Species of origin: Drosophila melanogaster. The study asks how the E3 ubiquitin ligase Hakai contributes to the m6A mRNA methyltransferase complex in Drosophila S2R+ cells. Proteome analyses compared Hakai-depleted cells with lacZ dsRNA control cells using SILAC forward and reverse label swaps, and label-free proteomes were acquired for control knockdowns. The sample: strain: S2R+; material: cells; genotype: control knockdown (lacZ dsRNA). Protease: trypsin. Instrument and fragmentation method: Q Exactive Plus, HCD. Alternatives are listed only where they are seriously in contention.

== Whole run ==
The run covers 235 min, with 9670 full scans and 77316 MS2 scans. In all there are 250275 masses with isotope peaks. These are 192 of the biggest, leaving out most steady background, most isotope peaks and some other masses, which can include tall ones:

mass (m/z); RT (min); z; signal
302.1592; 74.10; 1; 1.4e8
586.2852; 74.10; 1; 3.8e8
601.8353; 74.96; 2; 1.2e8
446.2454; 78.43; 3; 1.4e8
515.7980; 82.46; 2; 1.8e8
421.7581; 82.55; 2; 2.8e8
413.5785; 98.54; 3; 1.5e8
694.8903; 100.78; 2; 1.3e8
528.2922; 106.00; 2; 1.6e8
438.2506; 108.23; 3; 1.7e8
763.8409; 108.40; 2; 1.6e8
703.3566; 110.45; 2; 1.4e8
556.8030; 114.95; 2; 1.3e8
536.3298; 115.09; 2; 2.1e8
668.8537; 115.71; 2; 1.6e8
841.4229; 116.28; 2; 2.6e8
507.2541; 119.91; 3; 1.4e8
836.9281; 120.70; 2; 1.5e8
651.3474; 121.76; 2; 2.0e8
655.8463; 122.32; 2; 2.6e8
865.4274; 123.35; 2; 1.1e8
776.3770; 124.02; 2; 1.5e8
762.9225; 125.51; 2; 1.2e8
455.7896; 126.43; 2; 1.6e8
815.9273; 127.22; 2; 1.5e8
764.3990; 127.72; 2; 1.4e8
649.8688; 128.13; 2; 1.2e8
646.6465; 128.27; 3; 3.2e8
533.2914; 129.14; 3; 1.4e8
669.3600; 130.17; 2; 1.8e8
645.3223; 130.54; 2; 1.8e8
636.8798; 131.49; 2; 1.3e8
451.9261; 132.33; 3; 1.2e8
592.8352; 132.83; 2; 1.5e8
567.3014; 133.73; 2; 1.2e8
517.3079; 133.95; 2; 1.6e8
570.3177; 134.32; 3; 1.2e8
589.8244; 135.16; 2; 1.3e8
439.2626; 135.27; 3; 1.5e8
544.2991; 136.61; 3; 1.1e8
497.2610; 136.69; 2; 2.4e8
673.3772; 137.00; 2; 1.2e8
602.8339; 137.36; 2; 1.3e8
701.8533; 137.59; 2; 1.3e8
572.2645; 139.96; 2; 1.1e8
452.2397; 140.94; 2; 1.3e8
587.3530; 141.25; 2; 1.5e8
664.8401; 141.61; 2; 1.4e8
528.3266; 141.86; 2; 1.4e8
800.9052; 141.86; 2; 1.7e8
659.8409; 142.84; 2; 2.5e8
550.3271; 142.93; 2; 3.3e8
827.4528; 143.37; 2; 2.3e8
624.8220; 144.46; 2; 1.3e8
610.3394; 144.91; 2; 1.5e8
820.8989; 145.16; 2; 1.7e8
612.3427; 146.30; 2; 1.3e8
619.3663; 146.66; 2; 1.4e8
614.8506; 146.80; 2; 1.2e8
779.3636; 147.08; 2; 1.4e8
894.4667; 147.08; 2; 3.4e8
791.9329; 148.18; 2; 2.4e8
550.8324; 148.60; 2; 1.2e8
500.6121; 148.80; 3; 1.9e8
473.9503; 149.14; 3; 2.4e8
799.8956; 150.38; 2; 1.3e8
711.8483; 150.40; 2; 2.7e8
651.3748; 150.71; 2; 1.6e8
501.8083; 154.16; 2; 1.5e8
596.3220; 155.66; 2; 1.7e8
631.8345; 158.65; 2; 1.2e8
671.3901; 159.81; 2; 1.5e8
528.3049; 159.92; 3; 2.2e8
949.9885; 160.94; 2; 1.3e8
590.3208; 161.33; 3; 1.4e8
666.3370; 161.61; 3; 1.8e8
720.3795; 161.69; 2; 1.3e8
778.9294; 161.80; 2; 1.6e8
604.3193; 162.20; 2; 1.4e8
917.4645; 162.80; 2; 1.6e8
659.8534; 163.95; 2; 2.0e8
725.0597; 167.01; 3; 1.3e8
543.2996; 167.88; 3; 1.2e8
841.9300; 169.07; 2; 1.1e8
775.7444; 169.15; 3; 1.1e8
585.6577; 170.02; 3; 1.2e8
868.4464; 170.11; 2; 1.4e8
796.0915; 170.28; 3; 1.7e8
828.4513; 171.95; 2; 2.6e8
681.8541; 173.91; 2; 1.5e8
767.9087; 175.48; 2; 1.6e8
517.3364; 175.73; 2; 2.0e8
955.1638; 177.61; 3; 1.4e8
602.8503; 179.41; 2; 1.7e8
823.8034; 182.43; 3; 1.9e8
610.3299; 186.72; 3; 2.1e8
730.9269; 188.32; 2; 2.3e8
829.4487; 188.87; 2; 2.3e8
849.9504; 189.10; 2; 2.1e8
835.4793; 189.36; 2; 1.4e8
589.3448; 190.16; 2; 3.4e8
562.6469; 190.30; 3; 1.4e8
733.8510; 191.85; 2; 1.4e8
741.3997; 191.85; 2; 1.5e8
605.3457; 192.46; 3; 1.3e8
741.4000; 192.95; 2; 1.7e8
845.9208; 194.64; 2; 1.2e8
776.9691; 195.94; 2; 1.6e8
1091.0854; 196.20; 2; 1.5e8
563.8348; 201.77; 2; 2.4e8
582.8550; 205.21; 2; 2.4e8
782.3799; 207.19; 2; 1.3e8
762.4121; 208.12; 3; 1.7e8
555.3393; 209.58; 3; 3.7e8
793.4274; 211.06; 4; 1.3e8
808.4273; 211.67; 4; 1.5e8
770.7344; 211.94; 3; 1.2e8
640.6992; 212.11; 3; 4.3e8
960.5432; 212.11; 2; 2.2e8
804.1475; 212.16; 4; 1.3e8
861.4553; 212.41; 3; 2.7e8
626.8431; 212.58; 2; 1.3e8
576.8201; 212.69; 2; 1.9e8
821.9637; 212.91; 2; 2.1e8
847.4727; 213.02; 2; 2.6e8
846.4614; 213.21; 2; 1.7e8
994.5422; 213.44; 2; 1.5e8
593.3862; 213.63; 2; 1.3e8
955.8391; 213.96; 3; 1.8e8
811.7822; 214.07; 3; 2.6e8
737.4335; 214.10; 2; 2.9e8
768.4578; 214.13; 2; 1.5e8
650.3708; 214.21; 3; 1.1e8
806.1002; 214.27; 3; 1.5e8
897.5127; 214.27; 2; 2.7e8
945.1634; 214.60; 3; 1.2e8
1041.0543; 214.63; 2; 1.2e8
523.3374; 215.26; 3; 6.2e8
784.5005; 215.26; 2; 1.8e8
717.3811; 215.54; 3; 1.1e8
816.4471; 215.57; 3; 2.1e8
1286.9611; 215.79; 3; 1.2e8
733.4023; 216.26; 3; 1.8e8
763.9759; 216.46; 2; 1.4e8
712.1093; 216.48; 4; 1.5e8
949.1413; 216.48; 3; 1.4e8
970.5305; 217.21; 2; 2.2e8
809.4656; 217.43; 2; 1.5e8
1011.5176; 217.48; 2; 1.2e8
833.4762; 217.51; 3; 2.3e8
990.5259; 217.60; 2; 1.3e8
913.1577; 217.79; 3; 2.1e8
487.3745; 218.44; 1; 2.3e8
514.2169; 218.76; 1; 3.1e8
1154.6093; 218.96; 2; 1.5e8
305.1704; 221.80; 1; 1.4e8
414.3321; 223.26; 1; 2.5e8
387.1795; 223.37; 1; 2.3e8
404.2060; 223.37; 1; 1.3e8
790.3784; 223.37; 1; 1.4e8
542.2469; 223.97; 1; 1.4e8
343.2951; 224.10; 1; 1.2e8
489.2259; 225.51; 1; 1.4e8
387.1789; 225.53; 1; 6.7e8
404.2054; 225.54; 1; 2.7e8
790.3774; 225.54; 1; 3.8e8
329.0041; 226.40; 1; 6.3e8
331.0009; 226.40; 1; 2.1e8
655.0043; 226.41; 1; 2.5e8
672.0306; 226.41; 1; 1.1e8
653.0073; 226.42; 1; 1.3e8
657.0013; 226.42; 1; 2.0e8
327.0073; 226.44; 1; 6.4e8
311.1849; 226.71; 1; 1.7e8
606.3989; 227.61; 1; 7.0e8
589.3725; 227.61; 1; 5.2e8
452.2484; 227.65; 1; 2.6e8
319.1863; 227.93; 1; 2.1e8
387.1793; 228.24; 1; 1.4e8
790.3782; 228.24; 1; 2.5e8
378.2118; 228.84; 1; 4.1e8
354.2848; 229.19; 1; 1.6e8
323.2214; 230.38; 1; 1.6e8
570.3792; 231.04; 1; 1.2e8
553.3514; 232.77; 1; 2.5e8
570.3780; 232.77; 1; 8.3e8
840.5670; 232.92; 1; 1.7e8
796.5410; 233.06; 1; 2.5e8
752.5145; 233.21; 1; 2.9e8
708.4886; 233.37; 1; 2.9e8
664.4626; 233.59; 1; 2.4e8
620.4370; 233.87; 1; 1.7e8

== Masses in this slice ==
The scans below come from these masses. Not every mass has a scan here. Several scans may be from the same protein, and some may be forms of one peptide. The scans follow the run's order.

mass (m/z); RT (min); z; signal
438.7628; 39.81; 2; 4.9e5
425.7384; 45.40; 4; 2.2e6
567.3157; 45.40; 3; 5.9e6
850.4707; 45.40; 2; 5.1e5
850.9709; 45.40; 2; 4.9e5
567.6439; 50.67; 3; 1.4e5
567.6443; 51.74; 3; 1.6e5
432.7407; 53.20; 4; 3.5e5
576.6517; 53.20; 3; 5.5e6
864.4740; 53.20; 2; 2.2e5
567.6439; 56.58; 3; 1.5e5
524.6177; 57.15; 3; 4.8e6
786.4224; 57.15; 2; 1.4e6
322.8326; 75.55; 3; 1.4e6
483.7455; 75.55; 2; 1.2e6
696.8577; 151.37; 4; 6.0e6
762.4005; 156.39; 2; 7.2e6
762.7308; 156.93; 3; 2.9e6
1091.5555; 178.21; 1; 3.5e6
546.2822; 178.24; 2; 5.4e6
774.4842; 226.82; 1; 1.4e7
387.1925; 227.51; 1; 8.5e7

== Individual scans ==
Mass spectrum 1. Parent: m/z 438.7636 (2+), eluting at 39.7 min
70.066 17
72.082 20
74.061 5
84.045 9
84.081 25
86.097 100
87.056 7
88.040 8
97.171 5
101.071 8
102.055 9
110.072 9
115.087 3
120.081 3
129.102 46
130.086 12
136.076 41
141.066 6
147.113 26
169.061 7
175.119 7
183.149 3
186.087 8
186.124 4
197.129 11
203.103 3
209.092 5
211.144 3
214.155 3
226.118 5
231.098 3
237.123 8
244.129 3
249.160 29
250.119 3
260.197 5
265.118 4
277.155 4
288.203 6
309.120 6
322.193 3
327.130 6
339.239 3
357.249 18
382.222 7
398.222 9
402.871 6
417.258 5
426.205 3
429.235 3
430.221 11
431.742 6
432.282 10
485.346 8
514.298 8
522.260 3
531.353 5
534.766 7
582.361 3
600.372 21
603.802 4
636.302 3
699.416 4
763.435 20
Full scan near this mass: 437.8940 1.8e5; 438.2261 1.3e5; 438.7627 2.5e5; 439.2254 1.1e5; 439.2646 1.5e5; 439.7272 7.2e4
Labelled peaks:
70.07	imm(P)
84.08	imm(K-NH3)
86.10	imm(L/I)
88.04	imm(D)
129.10	y1-H2O
130.09	y1-NH3
136.08	imm(Y)
147.11	y1
183.15	internal PL-CO
211.14	internal PL
244.13	internal DK
249.16	a2
260.20	y2
277.16	b2
339.24	y3-H2O
357.25	y3
382.22	y6++
485.35	y4
582.36	y5-H2O
600.37	y5
763.44	y6
Proposed sequence: LYDKPLK
Estimated confidence: confident, 99%
Alternative assignments: none
Protein: N(Alpha)-acetyltransferase 15/16, isoform A (Naa15-16, Q9VWI2)

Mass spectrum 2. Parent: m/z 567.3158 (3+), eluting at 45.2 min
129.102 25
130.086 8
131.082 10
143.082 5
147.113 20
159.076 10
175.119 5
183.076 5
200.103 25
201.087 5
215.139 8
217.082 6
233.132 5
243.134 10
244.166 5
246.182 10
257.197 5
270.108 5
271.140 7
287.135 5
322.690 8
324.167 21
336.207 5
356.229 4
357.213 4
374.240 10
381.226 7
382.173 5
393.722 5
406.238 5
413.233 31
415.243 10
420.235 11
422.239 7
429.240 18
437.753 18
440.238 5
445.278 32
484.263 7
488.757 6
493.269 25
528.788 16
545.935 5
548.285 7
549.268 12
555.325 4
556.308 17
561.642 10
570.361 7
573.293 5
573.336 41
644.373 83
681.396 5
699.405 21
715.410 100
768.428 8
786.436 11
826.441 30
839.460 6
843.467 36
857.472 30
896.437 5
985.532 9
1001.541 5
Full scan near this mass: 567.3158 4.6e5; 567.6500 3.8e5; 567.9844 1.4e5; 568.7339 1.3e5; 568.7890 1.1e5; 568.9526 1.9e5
Labelled peaks:
129.10	b2++
130.09	y1-NH3
131.08	internal SA-CO
143.08	internal AA
147.11	y1
159.08	internal SA
183.08	internal AE-H2O
200.10	internal AQ
201.09	internal AE
215.14	internal EL-CO
217.08	internal ES
243.13	internal EL
246.18	y2
257.20	b2
271.14	internal AQA
287.14	internal SAQ
322.69	y6++
356.23	y3-H2O
357.21	y3-NH3
374.24	y3
393.72	b7++
420.24	b8-H2O++
422.24	y8++
429.24	b8++
445.28	y4
484.26	b9-H2O++
493.27	b9++
528.79	b10++
556.31	y5-NH3
561.64	precursor-NH3+++
570.36	b5
573.34	y5
644.37	y6
681.40	b6-H2O
699.41	b6
715.41	y7
768.43	b7-H2O
786.44	b7
826.44	y8-NH3
839.46	b8-H2O
843.47	y8
857.47	b8
985.53	b9
1001.54	y10
Proposed sequence: KKAELESAQAAQAQVK
Estimated confidence: confident, 99%
Alternative assignments: none
Protein: N(Alpha)-acetyltransferase 15/16, isoform A (Naa15-16, Q9VWI2)

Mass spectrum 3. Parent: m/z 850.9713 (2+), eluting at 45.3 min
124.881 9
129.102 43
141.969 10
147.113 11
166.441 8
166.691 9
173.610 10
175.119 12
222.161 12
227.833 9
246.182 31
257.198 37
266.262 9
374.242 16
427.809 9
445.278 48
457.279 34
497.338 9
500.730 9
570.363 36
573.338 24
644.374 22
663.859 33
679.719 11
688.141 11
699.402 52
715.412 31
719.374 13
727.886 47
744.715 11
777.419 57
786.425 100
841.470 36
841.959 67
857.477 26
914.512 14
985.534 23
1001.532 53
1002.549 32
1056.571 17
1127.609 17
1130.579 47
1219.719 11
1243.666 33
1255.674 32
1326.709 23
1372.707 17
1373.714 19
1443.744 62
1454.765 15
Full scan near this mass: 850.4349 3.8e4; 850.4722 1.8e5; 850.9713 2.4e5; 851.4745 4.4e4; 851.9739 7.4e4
Labelled peaks:
129.10	y1-H2O
147.11	y1
246.18	y2
257.20	b2
374.24	y3
445.28	y4
457.28	b4
570.36	b5
573.34	y5
644.37	y6
663.86	b13++
699.40	b6
715.41	y7
719.37	b14-NH3++
727.89	b14++
777.42	b15++
841.47	precursor-H2O++
841.96	precursor-NH3++
857.48	b8
914.51	y9
985.53	b9
1001.53	y10
1056.57	b10
1127.61	b11
1130.58	y11
1243.67	y12
1255.67	b12
1326.71	b13
1372.71	y13
1373.71	y13 M+1
1443.74	y14
1454.77	b14
Proposed sequence: KKAELESAQAAQAQVK isolated at M+1
Estimated confidence: confident, 99%
Alternative assignments: none
Protein: N(Alpha)-acetyltransferase 15/16, isoform A (Naa15-16, Q9VWI2)

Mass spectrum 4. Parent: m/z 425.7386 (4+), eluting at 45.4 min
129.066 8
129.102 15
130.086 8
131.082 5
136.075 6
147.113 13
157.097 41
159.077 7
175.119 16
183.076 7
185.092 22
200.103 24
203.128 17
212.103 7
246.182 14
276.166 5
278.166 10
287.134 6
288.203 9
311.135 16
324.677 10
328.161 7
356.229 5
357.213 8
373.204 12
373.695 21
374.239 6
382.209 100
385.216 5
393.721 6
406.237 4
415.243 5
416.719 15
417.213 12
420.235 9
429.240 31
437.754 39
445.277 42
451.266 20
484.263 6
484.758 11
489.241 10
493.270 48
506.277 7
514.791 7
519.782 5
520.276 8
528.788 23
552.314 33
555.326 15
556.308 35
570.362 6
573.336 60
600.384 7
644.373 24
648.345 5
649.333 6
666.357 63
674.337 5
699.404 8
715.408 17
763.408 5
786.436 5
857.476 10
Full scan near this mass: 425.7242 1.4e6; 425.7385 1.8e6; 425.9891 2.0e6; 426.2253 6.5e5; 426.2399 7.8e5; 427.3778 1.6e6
Same neutral mass as scan 2, in a different charge state and at about the same time. The peaks in common include scan 2's b10++, y1, y2, y3, y4, y5, y6 and y7.
Labelled peaks:
129.10	b2++
130.09	y1-NH3
131.08	internal SA-CO
147.11	y1
159.08	internal SA
200.10	internal AQ
246.18	y2
287.13	internal SAQ
328.16	internal QAQ
356.23	y3-H2O
357.21	y3-NH3
374.24	y3
393.72	b7++
420.24	b8-H2O++
429.24	b8++
445.28	y4
484.26	b9-H2O++
484.76	b9-NH3++
493.27	b9++
519.78	b10-H2O++
520.28	b10-NH3++
528.79	b10++
556.31	y5-NH3
570.36	b5
573.34	y5
644.37	y6
699.40	b6
715.41	y7
786.44	b7
857.48	b8
Proposed sequence: KKAELESAQAAQAQVK
Estimated confidence: confident, 99%
Alternative assignments: none
Protein: N(Alpha)-acetyltransferase 15/16, isoform A (Naa15-16, Q9VWI2)

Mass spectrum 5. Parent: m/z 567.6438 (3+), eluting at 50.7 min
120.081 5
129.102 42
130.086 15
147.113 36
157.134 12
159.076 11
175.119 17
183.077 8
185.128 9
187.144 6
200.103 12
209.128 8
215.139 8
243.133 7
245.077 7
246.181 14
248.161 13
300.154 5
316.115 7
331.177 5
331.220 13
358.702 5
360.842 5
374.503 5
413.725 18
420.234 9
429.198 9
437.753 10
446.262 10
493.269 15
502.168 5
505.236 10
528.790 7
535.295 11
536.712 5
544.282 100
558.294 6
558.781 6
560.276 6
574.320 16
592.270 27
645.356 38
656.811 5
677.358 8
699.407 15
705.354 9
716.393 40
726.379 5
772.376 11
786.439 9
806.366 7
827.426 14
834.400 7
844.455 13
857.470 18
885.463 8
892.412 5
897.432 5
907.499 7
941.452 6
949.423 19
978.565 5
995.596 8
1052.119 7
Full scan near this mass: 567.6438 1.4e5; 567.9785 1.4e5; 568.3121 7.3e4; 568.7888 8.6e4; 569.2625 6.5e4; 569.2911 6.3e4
Relative to scan 2, the neutral mass is about 0.98 Da heavier. Recurring here: scan 2's b2++, b6, b7, b8, b9++, b10++, y1 and y2. Shifted by that mass: scan 2's y4 to 446.26, y5 to 574.32, y6 to 645.36, y7 to 716.39, y8 to 844.46.
Labelled peaks:
129.10	b2++
130.09	y1-NH3
147.11	y1
246.18	y2
300.15	internal AQ[+0.9840]V
358.70	y7++
420.23	b8-H2O++
446.26	y4
493.27	b9++
528.79	b10++
574.32	y5
645.36	y6
699.41	b6
716.39	y7
786.44	b7
827.43	y8-NH3
844.46	y8
857.47	b8
Proposed sequence: KKAELESAQAAQAQ[+0.9840]VK
Estimated confidence: probable, 95%
Alternative assignments: none
Protein: N(Alpha)-acetyltransferase 15/16, isoform A (Naa15-16, Q9VWI2)

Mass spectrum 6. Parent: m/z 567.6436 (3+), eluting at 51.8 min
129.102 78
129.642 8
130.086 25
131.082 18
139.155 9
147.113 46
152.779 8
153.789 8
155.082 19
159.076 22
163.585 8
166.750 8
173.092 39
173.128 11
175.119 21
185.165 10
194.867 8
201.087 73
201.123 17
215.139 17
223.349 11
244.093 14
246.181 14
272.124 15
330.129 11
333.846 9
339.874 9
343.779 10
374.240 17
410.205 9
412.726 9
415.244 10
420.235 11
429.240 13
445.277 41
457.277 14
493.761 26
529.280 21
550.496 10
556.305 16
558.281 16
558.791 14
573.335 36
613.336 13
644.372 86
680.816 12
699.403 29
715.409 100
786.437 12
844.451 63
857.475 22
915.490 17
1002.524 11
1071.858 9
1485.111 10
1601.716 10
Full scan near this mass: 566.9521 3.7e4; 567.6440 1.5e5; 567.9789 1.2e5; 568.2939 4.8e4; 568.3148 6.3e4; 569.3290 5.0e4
The same precursor as scan 5. A modification may sit on another residue here, which would move the fragments between the two sites. The peaks in common include scan 5's b2++, b6, b7, b8, y1, y2 and y8.
Labelled peaks:
129.10	b2++
130.09	y1-NH3
131.08	internal SA-CO
147.11	y1
159.08	internal SA
173.09	internal AE-CO
201.09	internal AE
246.18	y2
272.12	internal AQ[+0.9840]A
374.24	y3
420.24	b8-H2O++
429.24	b8++
445.28	y4
457.28	b4
493.76	b9++
529.28	b10++
556.31	y5-NH3
573.34	y5
644.37	y6
699.40	b6
715.41	y7
786.44	b7
844.45	y8
857.48	b8
915.49	y9
1002.52	y10
Proposed sequence: KKAELESAQ[+0.9840]AAQAQVK
Estimated confidence: confident, 99%
Alternative assignments: none
Protein: N(Alpha)-acetyltransferase 15/16, isoform A (Naa15-16, Q9VWI2)

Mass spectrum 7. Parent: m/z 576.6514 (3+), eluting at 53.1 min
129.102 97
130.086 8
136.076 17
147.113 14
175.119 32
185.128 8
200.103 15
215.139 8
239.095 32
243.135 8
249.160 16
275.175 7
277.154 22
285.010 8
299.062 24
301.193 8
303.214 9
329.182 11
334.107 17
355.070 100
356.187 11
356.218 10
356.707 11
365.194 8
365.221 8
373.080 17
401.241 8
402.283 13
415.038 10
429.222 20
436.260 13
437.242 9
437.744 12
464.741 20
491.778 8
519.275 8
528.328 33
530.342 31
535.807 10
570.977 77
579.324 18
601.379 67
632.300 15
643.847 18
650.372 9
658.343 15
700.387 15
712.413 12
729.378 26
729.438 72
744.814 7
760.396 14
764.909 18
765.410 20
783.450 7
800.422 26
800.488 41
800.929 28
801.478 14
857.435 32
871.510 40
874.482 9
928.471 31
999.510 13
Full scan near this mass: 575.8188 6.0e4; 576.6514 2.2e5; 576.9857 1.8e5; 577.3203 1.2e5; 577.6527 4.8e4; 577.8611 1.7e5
Labelled peaks:
175.12	y1
200.10	internal AQ
215.14	internal EL-CO
243.14	internal EL
277.15	b5-H2O++
301.19	y5++
303.21	y2
329.18	b3
356.19	b7-H2O++
356.71	y6-NH3++
365.19	b7++
365.22	y6++
402.28	y3
429.22	b8++
436.26	y8++
464.74	b9++
491.78	y9-NH3++
530.34	y4
535.81	y10++
570.98	precursor-NH3+++
579.32	y11++
601.38	y5
643.85	y12++
658.34	b6
700.39	y13++
712.41	y6-NH3
729.38	b7
729.44	y6
764.91	y14++
765.41	y14++ M+1
783.45	y7-NH3
800.42	y15++
800.93	y15++ M+1
857.44	b8
871.51	y8
928.47	b9
999.51	b10
Proposed sequence: KAELESAQAAQAQVKR
Estimated confidence: confident, 99%
Alternative assignments: none
Protein: N(Alpha)-acetyltransferase 15/16, isoform A (Naa15-16, Q9VWI2)

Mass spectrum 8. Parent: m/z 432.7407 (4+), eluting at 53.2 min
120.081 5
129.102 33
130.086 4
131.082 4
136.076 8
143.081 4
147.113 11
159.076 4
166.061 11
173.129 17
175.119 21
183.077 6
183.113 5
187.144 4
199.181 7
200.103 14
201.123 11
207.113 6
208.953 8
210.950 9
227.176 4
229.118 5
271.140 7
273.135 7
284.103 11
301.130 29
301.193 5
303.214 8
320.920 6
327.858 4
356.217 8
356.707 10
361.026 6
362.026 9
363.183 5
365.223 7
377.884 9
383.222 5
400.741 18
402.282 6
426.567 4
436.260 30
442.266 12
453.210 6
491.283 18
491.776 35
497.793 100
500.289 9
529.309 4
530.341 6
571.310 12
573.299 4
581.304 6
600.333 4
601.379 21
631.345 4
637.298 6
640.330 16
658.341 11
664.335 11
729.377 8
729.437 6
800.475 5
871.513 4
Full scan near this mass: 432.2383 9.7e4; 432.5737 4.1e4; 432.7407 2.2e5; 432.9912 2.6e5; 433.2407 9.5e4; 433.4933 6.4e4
Same neutral mass as scan 7, at another charge and at about the same time. The peaks in common include scan 7's y3, y4, y5, y5++, y6, y6++, y8 and y8++.
Labelled peaks:
175.12	y1
183.11	b2-NH3
271.14	internal AQA
301.19	y5++
303.21	y2
356.71	y6-NH3++
365.22	y6++
400.74	y7++
402.28	y3
436.26	y8++
442.27	b4
491.78	y9-NH3++
500.29	y9++
530.34	y4
571.31	b5
601.38	y5
640.33	b6-H2O
658.34	b6
729.38	b7
729.44	y6
800.48	y7
871.51	y8
Proposed sequence: KAELESAQAAQAQVKR
Estimated confidence: confident, 99%
Alternative assignments: none
Protein: N(Alpha)-acetyltransferase 15/16, isoform A (Naa15-16, Q9VWI2)

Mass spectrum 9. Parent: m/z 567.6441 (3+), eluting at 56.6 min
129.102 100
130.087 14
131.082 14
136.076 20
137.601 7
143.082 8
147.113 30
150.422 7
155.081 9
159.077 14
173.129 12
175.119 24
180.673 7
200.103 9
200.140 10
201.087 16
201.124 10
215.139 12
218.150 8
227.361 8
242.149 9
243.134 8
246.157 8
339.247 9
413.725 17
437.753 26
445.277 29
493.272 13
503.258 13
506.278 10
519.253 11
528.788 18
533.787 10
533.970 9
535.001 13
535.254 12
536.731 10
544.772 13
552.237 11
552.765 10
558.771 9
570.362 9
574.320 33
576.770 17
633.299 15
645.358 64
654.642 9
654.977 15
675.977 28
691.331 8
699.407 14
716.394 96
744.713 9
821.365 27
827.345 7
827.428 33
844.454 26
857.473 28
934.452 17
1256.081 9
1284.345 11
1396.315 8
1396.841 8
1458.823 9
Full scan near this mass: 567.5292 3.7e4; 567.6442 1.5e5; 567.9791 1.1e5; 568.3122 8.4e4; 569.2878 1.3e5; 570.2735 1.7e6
The same precursor as scan 5, but 6 min later. A modification may sit on another residue here, which would move the fragments between the two sites. The peaks in common include scan 5's b8, b9++, b10++, y1, y5, y6, y7 and y8.
Labelled peaks:
129.10	b2++
130.09	y1-NH3
131.08	internal SA-CO
143.08	internal AA
147.11	y1
159.08	internal SA
200.10	internal AQ
200.14	internal KA
201.09	internal AE
215.14	internal EL-CO
243.13	internal EL
445.28	y4
493.27	b9++
528.79	b10++
570.36	b5
574.32	y5
645.36	y6
699.41	b6
716.39	y7
827.43	y8-NH3
844.45	y8
857.47	b8
Proposed sequence: KKAELESAQAAQ[+0.9840]AQVK
Estimated confidence: probable, 95%
Alternative assignments: none
Protein: N(Alpha)-acetyltransferase 15/16, isoform A (Naa15-16, Q9VWI2)

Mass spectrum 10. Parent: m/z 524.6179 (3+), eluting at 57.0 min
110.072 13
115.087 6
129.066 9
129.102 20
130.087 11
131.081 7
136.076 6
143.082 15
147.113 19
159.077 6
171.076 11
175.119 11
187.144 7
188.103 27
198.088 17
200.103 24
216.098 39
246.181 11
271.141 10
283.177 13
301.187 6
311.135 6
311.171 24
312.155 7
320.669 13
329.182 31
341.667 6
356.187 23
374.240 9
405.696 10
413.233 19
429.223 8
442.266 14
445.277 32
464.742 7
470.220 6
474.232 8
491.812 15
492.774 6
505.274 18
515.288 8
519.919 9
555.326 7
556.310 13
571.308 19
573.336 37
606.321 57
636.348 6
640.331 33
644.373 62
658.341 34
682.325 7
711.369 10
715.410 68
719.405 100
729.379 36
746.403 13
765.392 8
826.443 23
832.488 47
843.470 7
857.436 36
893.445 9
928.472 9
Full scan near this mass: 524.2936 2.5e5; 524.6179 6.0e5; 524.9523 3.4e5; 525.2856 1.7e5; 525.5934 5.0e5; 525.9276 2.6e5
Against scan 4, this peptide measures about 128.09 Da lighter. Shared peaks include that scan's y1, y2, y3, y4, y5, y6 and y7. Moved by the same mass, divided by the ion's charge: that scan's b5 to 442.27 (b4 here), b6 to 571.31 (b5 here), b7 to 658.34 (b6 here), b8 to 729.38 (b7 here), b9++ to 429.22 (b8++ here).
Labelled peaks:
115.09	internal AA-CO
129.10	y1-H2O
130.09	y1-NH3
131.08	internal SA-CO
143.08	internal AA
147.11	y1
159.08	internal SA
200.10	internal AQ
246.18	y2
271.14	internal AQA
301.19	a3
311.17	b3-H2O
312.16	b3-NH3
320.67	b6-H2O++
329.18	b3
356.19	b7-H2O++
374.24	y3
429.22	b8++
442.27	b4
445.28	y4
464.74	b9++
556.31	y5-NH3
571.31	b5
573.34	y5
640.33	b6-H2O
644.37	y6
658.34	b6
711.37	b7-H2O
715.41	y7
729.38	b7
826.44	y8-NH3
843.47	y8
857.44	b8
928.47	b9
Proposed sequence: KAELESAQAAQAQVK
Estimated confidence: confident, 99%
Alternative assignments: none
Protein: N(Alpha)-acetyltransferase 15/16, isoform A (Naa15-16, Q9VWI2)
Probable second peptide in the scan: NTILTTTQR [z=2] - y1 175.12, b2 216.10, y4 505.27, y5 606.32, y6 719.41, y7 832.49

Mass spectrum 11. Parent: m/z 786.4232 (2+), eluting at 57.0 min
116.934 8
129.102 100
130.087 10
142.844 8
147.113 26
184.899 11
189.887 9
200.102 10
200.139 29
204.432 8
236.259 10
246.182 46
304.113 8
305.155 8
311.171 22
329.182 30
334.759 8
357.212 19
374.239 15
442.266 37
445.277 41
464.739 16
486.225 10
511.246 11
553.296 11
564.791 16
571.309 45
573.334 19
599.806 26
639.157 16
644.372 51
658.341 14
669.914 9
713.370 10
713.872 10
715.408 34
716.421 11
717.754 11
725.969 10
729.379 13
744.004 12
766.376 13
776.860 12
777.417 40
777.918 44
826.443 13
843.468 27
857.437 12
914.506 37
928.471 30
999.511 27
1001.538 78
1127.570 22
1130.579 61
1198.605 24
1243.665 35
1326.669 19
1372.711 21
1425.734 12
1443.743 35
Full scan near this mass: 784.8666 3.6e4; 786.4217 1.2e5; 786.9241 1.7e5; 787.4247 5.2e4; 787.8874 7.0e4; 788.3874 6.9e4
Same neutral mass as scan 10, in a different charge state and at about the same time. Recurring here: that scan's y1, y2, y3, y4, y5, y6, y7 and y8.
Labelled peaks:
129.10	y1-H2O
130.09	y1-NH3
147.11	y1
200.10	internal AQ
200.14	b2
246.18	y2
311.17	b3-H2O
329.18	b3
357.21	y3-NH3
374.24	y3
442.27	b4
445.28	y4
464.74	b9++
553.30	b5-H2O
571.31	b5
573.33	y5
599.81	b12++
644.37	y6
658.34	b6
713.37	b14++
713.87	b14++ M+1
715.41	y7
729.38	b7
777.42	precursor-H2O++
777.92	precursor-H2O++ M+1
826.44	y8-NH3
843.47	y8
857.44	b8
914.51	y9
928.47	b9
999.51	b10
1001.54	y10
1127.57	b11
1130.58	y11
1198.61	b12
1243.67	y12
1326.67	b13
1372.71	y13
1425.73	b14
1443.74	y14
Proposed sequence: KAELESAQAAQAQVK
Estimated confidence: confident, 99%
Alternative assignments: none
Protein: N(Alpha)-acetyltransferase 15/16, isoform A (Naa15-16, Q9VWI2)

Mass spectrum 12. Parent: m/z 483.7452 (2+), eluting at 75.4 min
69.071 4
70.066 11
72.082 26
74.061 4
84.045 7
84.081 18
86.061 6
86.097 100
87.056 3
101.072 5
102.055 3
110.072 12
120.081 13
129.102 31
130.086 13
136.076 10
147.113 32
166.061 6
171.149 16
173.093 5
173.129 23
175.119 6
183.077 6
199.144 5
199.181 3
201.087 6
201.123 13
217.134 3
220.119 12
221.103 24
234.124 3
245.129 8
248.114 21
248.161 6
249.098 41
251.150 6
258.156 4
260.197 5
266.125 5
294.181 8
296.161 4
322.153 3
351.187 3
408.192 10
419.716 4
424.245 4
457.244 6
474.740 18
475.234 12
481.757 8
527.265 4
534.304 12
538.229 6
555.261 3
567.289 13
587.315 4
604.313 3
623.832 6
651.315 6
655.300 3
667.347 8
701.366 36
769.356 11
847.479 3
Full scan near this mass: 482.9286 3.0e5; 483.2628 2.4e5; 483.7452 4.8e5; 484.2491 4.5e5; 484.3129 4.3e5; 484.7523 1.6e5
Labelled peaks:
70.07	imm(P)
84.05	imm(Q-NH3)
84.08	imm(K-NH3)
101.07	a1
110.07	imm(H)
120.08	imm(F)
129.10	y1-H2O
130.09	y1-NH3
136.08	imm(Y)
147.11	y1
248.11	b2-H2O
249.10	b2-NH3
266.13	b2
294.18	y2
351.19	y5++
408.19	internal PFY
419.72	y6++
457.24	y3
474.74	precursor-H2O++
475.23	precursor-NH3++
555.26	internal PFYF
604.31	y4
655.30	b5-H2O
701.37	y5
Proposed sequence: QHPFYFK
Estimated confidence: confident, 99%
Alternative assignments: none
Protein: N(Alpha)-acetyltransferase 15/16, isoform A (Naa15-16, Q9VWI2)

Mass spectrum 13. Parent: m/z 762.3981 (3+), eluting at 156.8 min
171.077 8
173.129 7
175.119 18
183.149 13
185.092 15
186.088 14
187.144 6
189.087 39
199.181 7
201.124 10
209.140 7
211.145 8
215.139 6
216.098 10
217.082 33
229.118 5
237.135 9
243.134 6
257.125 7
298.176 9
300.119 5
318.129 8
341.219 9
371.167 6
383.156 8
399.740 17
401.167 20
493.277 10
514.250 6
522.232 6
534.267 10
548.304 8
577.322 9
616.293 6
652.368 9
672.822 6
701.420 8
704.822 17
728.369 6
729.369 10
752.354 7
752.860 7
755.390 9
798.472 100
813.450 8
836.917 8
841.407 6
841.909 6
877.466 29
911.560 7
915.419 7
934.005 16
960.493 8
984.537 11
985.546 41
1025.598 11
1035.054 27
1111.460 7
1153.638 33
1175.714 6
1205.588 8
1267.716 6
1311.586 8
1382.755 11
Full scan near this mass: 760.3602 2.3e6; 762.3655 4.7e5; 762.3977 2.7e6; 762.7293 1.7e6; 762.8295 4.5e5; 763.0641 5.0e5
Labelled peaks:
183.15	internal LP-CO
185.09	internal PS
187.14	internal TI-CO
189.09	a2
201.12	internal ID-CO
211.15	internal LP
215.14	internal TI
217.08	b2
229.12	internal ID
243.13	internal IE
300.12	b3-H2O
318.13	b3
399.74	y7++
401.17	b4-H2O
514.25	b5-H2O
652.37	internal PPSELK
701.42	y6
798.47	y7
877.47	y15++
911.56	y8
934.01	y16++
984.54	y17++
1025.60	y9
1035.05	y18++
1267.72	y11
1382.76	y12
Proposed sequence: SETTIEEIDIENLPPSELKK
Estimated confidence: confident, 99%
Alternative assignments: none
Protein: N(Alpha)-acetyltransferase 15/16, isoform A (Naa15-16, Q9VWI2)
Probable second peptide in the scan: ANANPAPIQLPFDR [z=2] - y1 175.12, b2 186.09, b3 257.13, b4 371.17, y4 534.27, y8 985.55, y10 1153.64

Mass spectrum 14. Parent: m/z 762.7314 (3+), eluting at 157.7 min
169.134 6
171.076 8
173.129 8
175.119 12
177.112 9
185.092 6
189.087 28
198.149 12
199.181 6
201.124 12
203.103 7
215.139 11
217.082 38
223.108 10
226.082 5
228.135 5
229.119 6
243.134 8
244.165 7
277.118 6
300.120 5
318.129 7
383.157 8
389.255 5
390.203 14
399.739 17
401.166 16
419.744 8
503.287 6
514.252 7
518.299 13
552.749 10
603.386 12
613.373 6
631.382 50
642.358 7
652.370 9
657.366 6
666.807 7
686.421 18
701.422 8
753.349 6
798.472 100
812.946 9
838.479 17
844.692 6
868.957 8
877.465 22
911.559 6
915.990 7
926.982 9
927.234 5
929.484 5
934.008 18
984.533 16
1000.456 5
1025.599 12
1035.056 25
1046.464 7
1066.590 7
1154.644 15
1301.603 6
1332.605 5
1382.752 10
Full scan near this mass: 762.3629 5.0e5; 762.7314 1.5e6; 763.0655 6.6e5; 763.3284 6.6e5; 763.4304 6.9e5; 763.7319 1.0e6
Labelled peaks:
185.09	internal PS
189.09	a2
201.12	internal ID-CO
203.10	internal TT
215.14	internal TI
217.08	b2
228.14	internal NL
229.12	internal ID
243.13	internal IE
300.12	b3-H2O
318.13	b3
399.74	y7++
401.17	b4-H2O
514.25	b5-H2O
652.37	internal PPSELK
701.42	y6
798.47	y7
812.95	y14++
868.96	y15-NH3++
877.47	y15++
911.56	y8
934.01	y16++
984.53	y17++
1000.46	b9-H2O
1025.60	y9
1035.06	y18++
1154.64	y10
1382.75	y12
Proposed sequence: SETTIEEIDIENLPPSELKK isolated at M+1
Estimated confidence: confident, 99%
Alternative assignments: none
Protein: N(Alpha)-acetyltransferase 15/16, isoform A (Naa15-16, Q9VWI2)

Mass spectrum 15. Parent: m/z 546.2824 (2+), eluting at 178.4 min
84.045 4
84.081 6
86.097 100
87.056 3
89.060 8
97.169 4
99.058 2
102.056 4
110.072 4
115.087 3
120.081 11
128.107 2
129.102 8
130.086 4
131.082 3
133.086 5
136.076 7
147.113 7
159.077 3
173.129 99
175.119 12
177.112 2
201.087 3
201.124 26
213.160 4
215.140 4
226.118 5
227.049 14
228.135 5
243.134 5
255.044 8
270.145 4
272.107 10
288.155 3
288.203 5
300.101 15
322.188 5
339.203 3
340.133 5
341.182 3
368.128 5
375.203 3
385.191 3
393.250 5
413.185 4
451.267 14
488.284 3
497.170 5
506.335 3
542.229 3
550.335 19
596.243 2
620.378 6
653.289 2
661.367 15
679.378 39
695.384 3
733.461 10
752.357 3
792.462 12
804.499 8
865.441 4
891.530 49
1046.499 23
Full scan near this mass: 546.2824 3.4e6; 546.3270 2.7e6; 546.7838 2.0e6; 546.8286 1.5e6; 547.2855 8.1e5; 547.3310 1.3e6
Labelled peaks:
84.05	imm(E-H2O)
86.10	imm(L/I)
102.06	imm(E)
136.08	imm(Y)
175.12	y1
272.11	a2
288.20	y2
300.10	b2
385.19	a3
413.19	b3
451.27	y3
542.23	b4
550.34	y4
661.37	y5-H2O
679.38	y5
792.46	y6
Proposed sequence: C[+125.0477]AIEVYIR
Estimated confidence: confident, 99%
Alternative assignments: none
Protein: N(Alpha)-acetyltransferase 15/16, isoform A (Naa15-16, Q9VWI2)
Probable second peptide in the scan: SLSALNLFVK [z=2] - y1 147.11, b2 201.12, b3 288.16, y3 393.25, y4 506.34, y5 620.38, y6 733.46, y7 804.50, y8 891.53

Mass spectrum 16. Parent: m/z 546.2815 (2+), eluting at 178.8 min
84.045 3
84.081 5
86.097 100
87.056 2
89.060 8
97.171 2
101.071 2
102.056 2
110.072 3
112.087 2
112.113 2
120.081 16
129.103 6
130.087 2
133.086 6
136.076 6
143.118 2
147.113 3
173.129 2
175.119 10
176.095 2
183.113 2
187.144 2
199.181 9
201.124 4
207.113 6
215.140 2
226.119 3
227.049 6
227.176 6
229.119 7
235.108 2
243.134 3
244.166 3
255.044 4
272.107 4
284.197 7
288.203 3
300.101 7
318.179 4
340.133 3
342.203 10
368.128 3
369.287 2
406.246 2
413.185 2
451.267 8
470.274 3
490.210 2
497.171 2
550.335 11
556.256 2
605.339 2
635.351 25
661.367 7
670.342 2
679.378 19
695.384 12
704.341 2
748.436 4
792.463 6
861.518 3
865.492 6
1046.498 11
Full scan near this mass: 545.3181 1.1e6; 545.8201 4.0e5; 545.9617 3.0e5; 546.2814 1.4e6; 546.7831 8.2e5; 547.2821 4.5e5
The same precursor as scan 15 and at about the same time. The peaks in common include scan 15's b2, b3, y1, y2, y3, y4, y5 and y6.
Labelled peaks:
84.05	imm(E-H2O)
86.10	imm(L/I)
102.06	imm(E)
112.09	imm(R-NH3)
136.08	imm(Y)
175.12	y1
201.12	internal EV-CO
215.14	internal IE-CO
229.12	internal EV
243.13	internal IE
272.11	a2
288.20	y2
300.10	b2
342.20	internal IEV
413.19	b3
451.27	y3
550.34	y4
661.37	y5-H2O
679.38	y5
792.46	y6
Proposed sequence: C[+125.0477]AIEVYIR
Estimated confidence: confident, 99%
Alternative assignments: none
Protein: N(Alpha)-acetyltransferase 15/16, isoform A (Naa15-16, Q9VWI2)

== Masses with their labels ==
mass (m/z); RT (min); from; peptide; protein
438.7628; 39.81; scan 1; LYDKPLK; Naa15-16
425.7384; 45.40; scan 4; KKAELESAQAAQAQVK; Naa15-16
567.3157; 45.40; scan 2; KKAELESAQAAQAQVK; Naa15-16
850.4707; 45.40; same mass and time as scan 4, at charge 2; KKAELESAQAAQAQVK; Naa15-16
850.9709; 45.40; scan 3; KKAELESAQAAQAQVK isolated at M+1; Naa15-16
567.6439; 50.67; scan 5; KKAELESAQAAQAQ[+0.9840]VK; Naa15-16
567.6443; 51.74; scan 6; KKAELESAQ[+0.9840]AAQAQVK; Naa15-16
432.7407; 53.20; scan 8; KAELESAQAAQAQVKR; Naa15-16
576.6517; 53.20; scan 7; KAELESAQAAQAQVKR; Naa15-16
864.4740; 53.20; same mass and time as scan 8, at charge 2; KAELESAQAAQAQVKR; Naa15-16
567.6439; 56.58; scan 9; KKAELESAQAAQ[+0.9840]AQVK; Naa15-16
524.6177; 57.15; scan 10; KAELESAQAAQAQVK; Naa15-16
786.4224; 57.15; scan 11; KAELESAQAAQAQVK; Naa15-16
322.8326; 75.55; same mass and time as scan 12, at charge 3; QHPFYFK; Naa15-16
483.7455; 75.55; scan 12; QHPFYFK; Naa15-16
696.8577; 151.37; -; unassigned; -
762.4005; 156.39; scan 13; SETTIEEIDIENLPPSELKK; Naa15-16
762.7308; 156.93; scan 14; SETTIEEIDIENLPPSELKK isolated at M+1; Naa15-16
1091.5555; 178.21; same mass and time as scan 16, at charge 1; C[+125.0477]AIEVYIR; Naa15-16
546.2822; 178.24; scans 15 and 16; C[+125.0477]AIEVYIR; Naa15-16
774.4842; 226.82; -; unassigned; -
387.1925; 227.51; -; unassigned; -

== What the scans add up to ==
- Scans 1, 2, 3, 4, 5, 6, 7, 8, 9, 10, 11, 12, 13, 14, 15 and 16: 7 peptides of N(Alpha)-acetyltransferase 15/16, isoform A (Naa15-16, Q9VWI2). These scans cover residues 553-559, 563-597 and 607-623 of its 890 residues.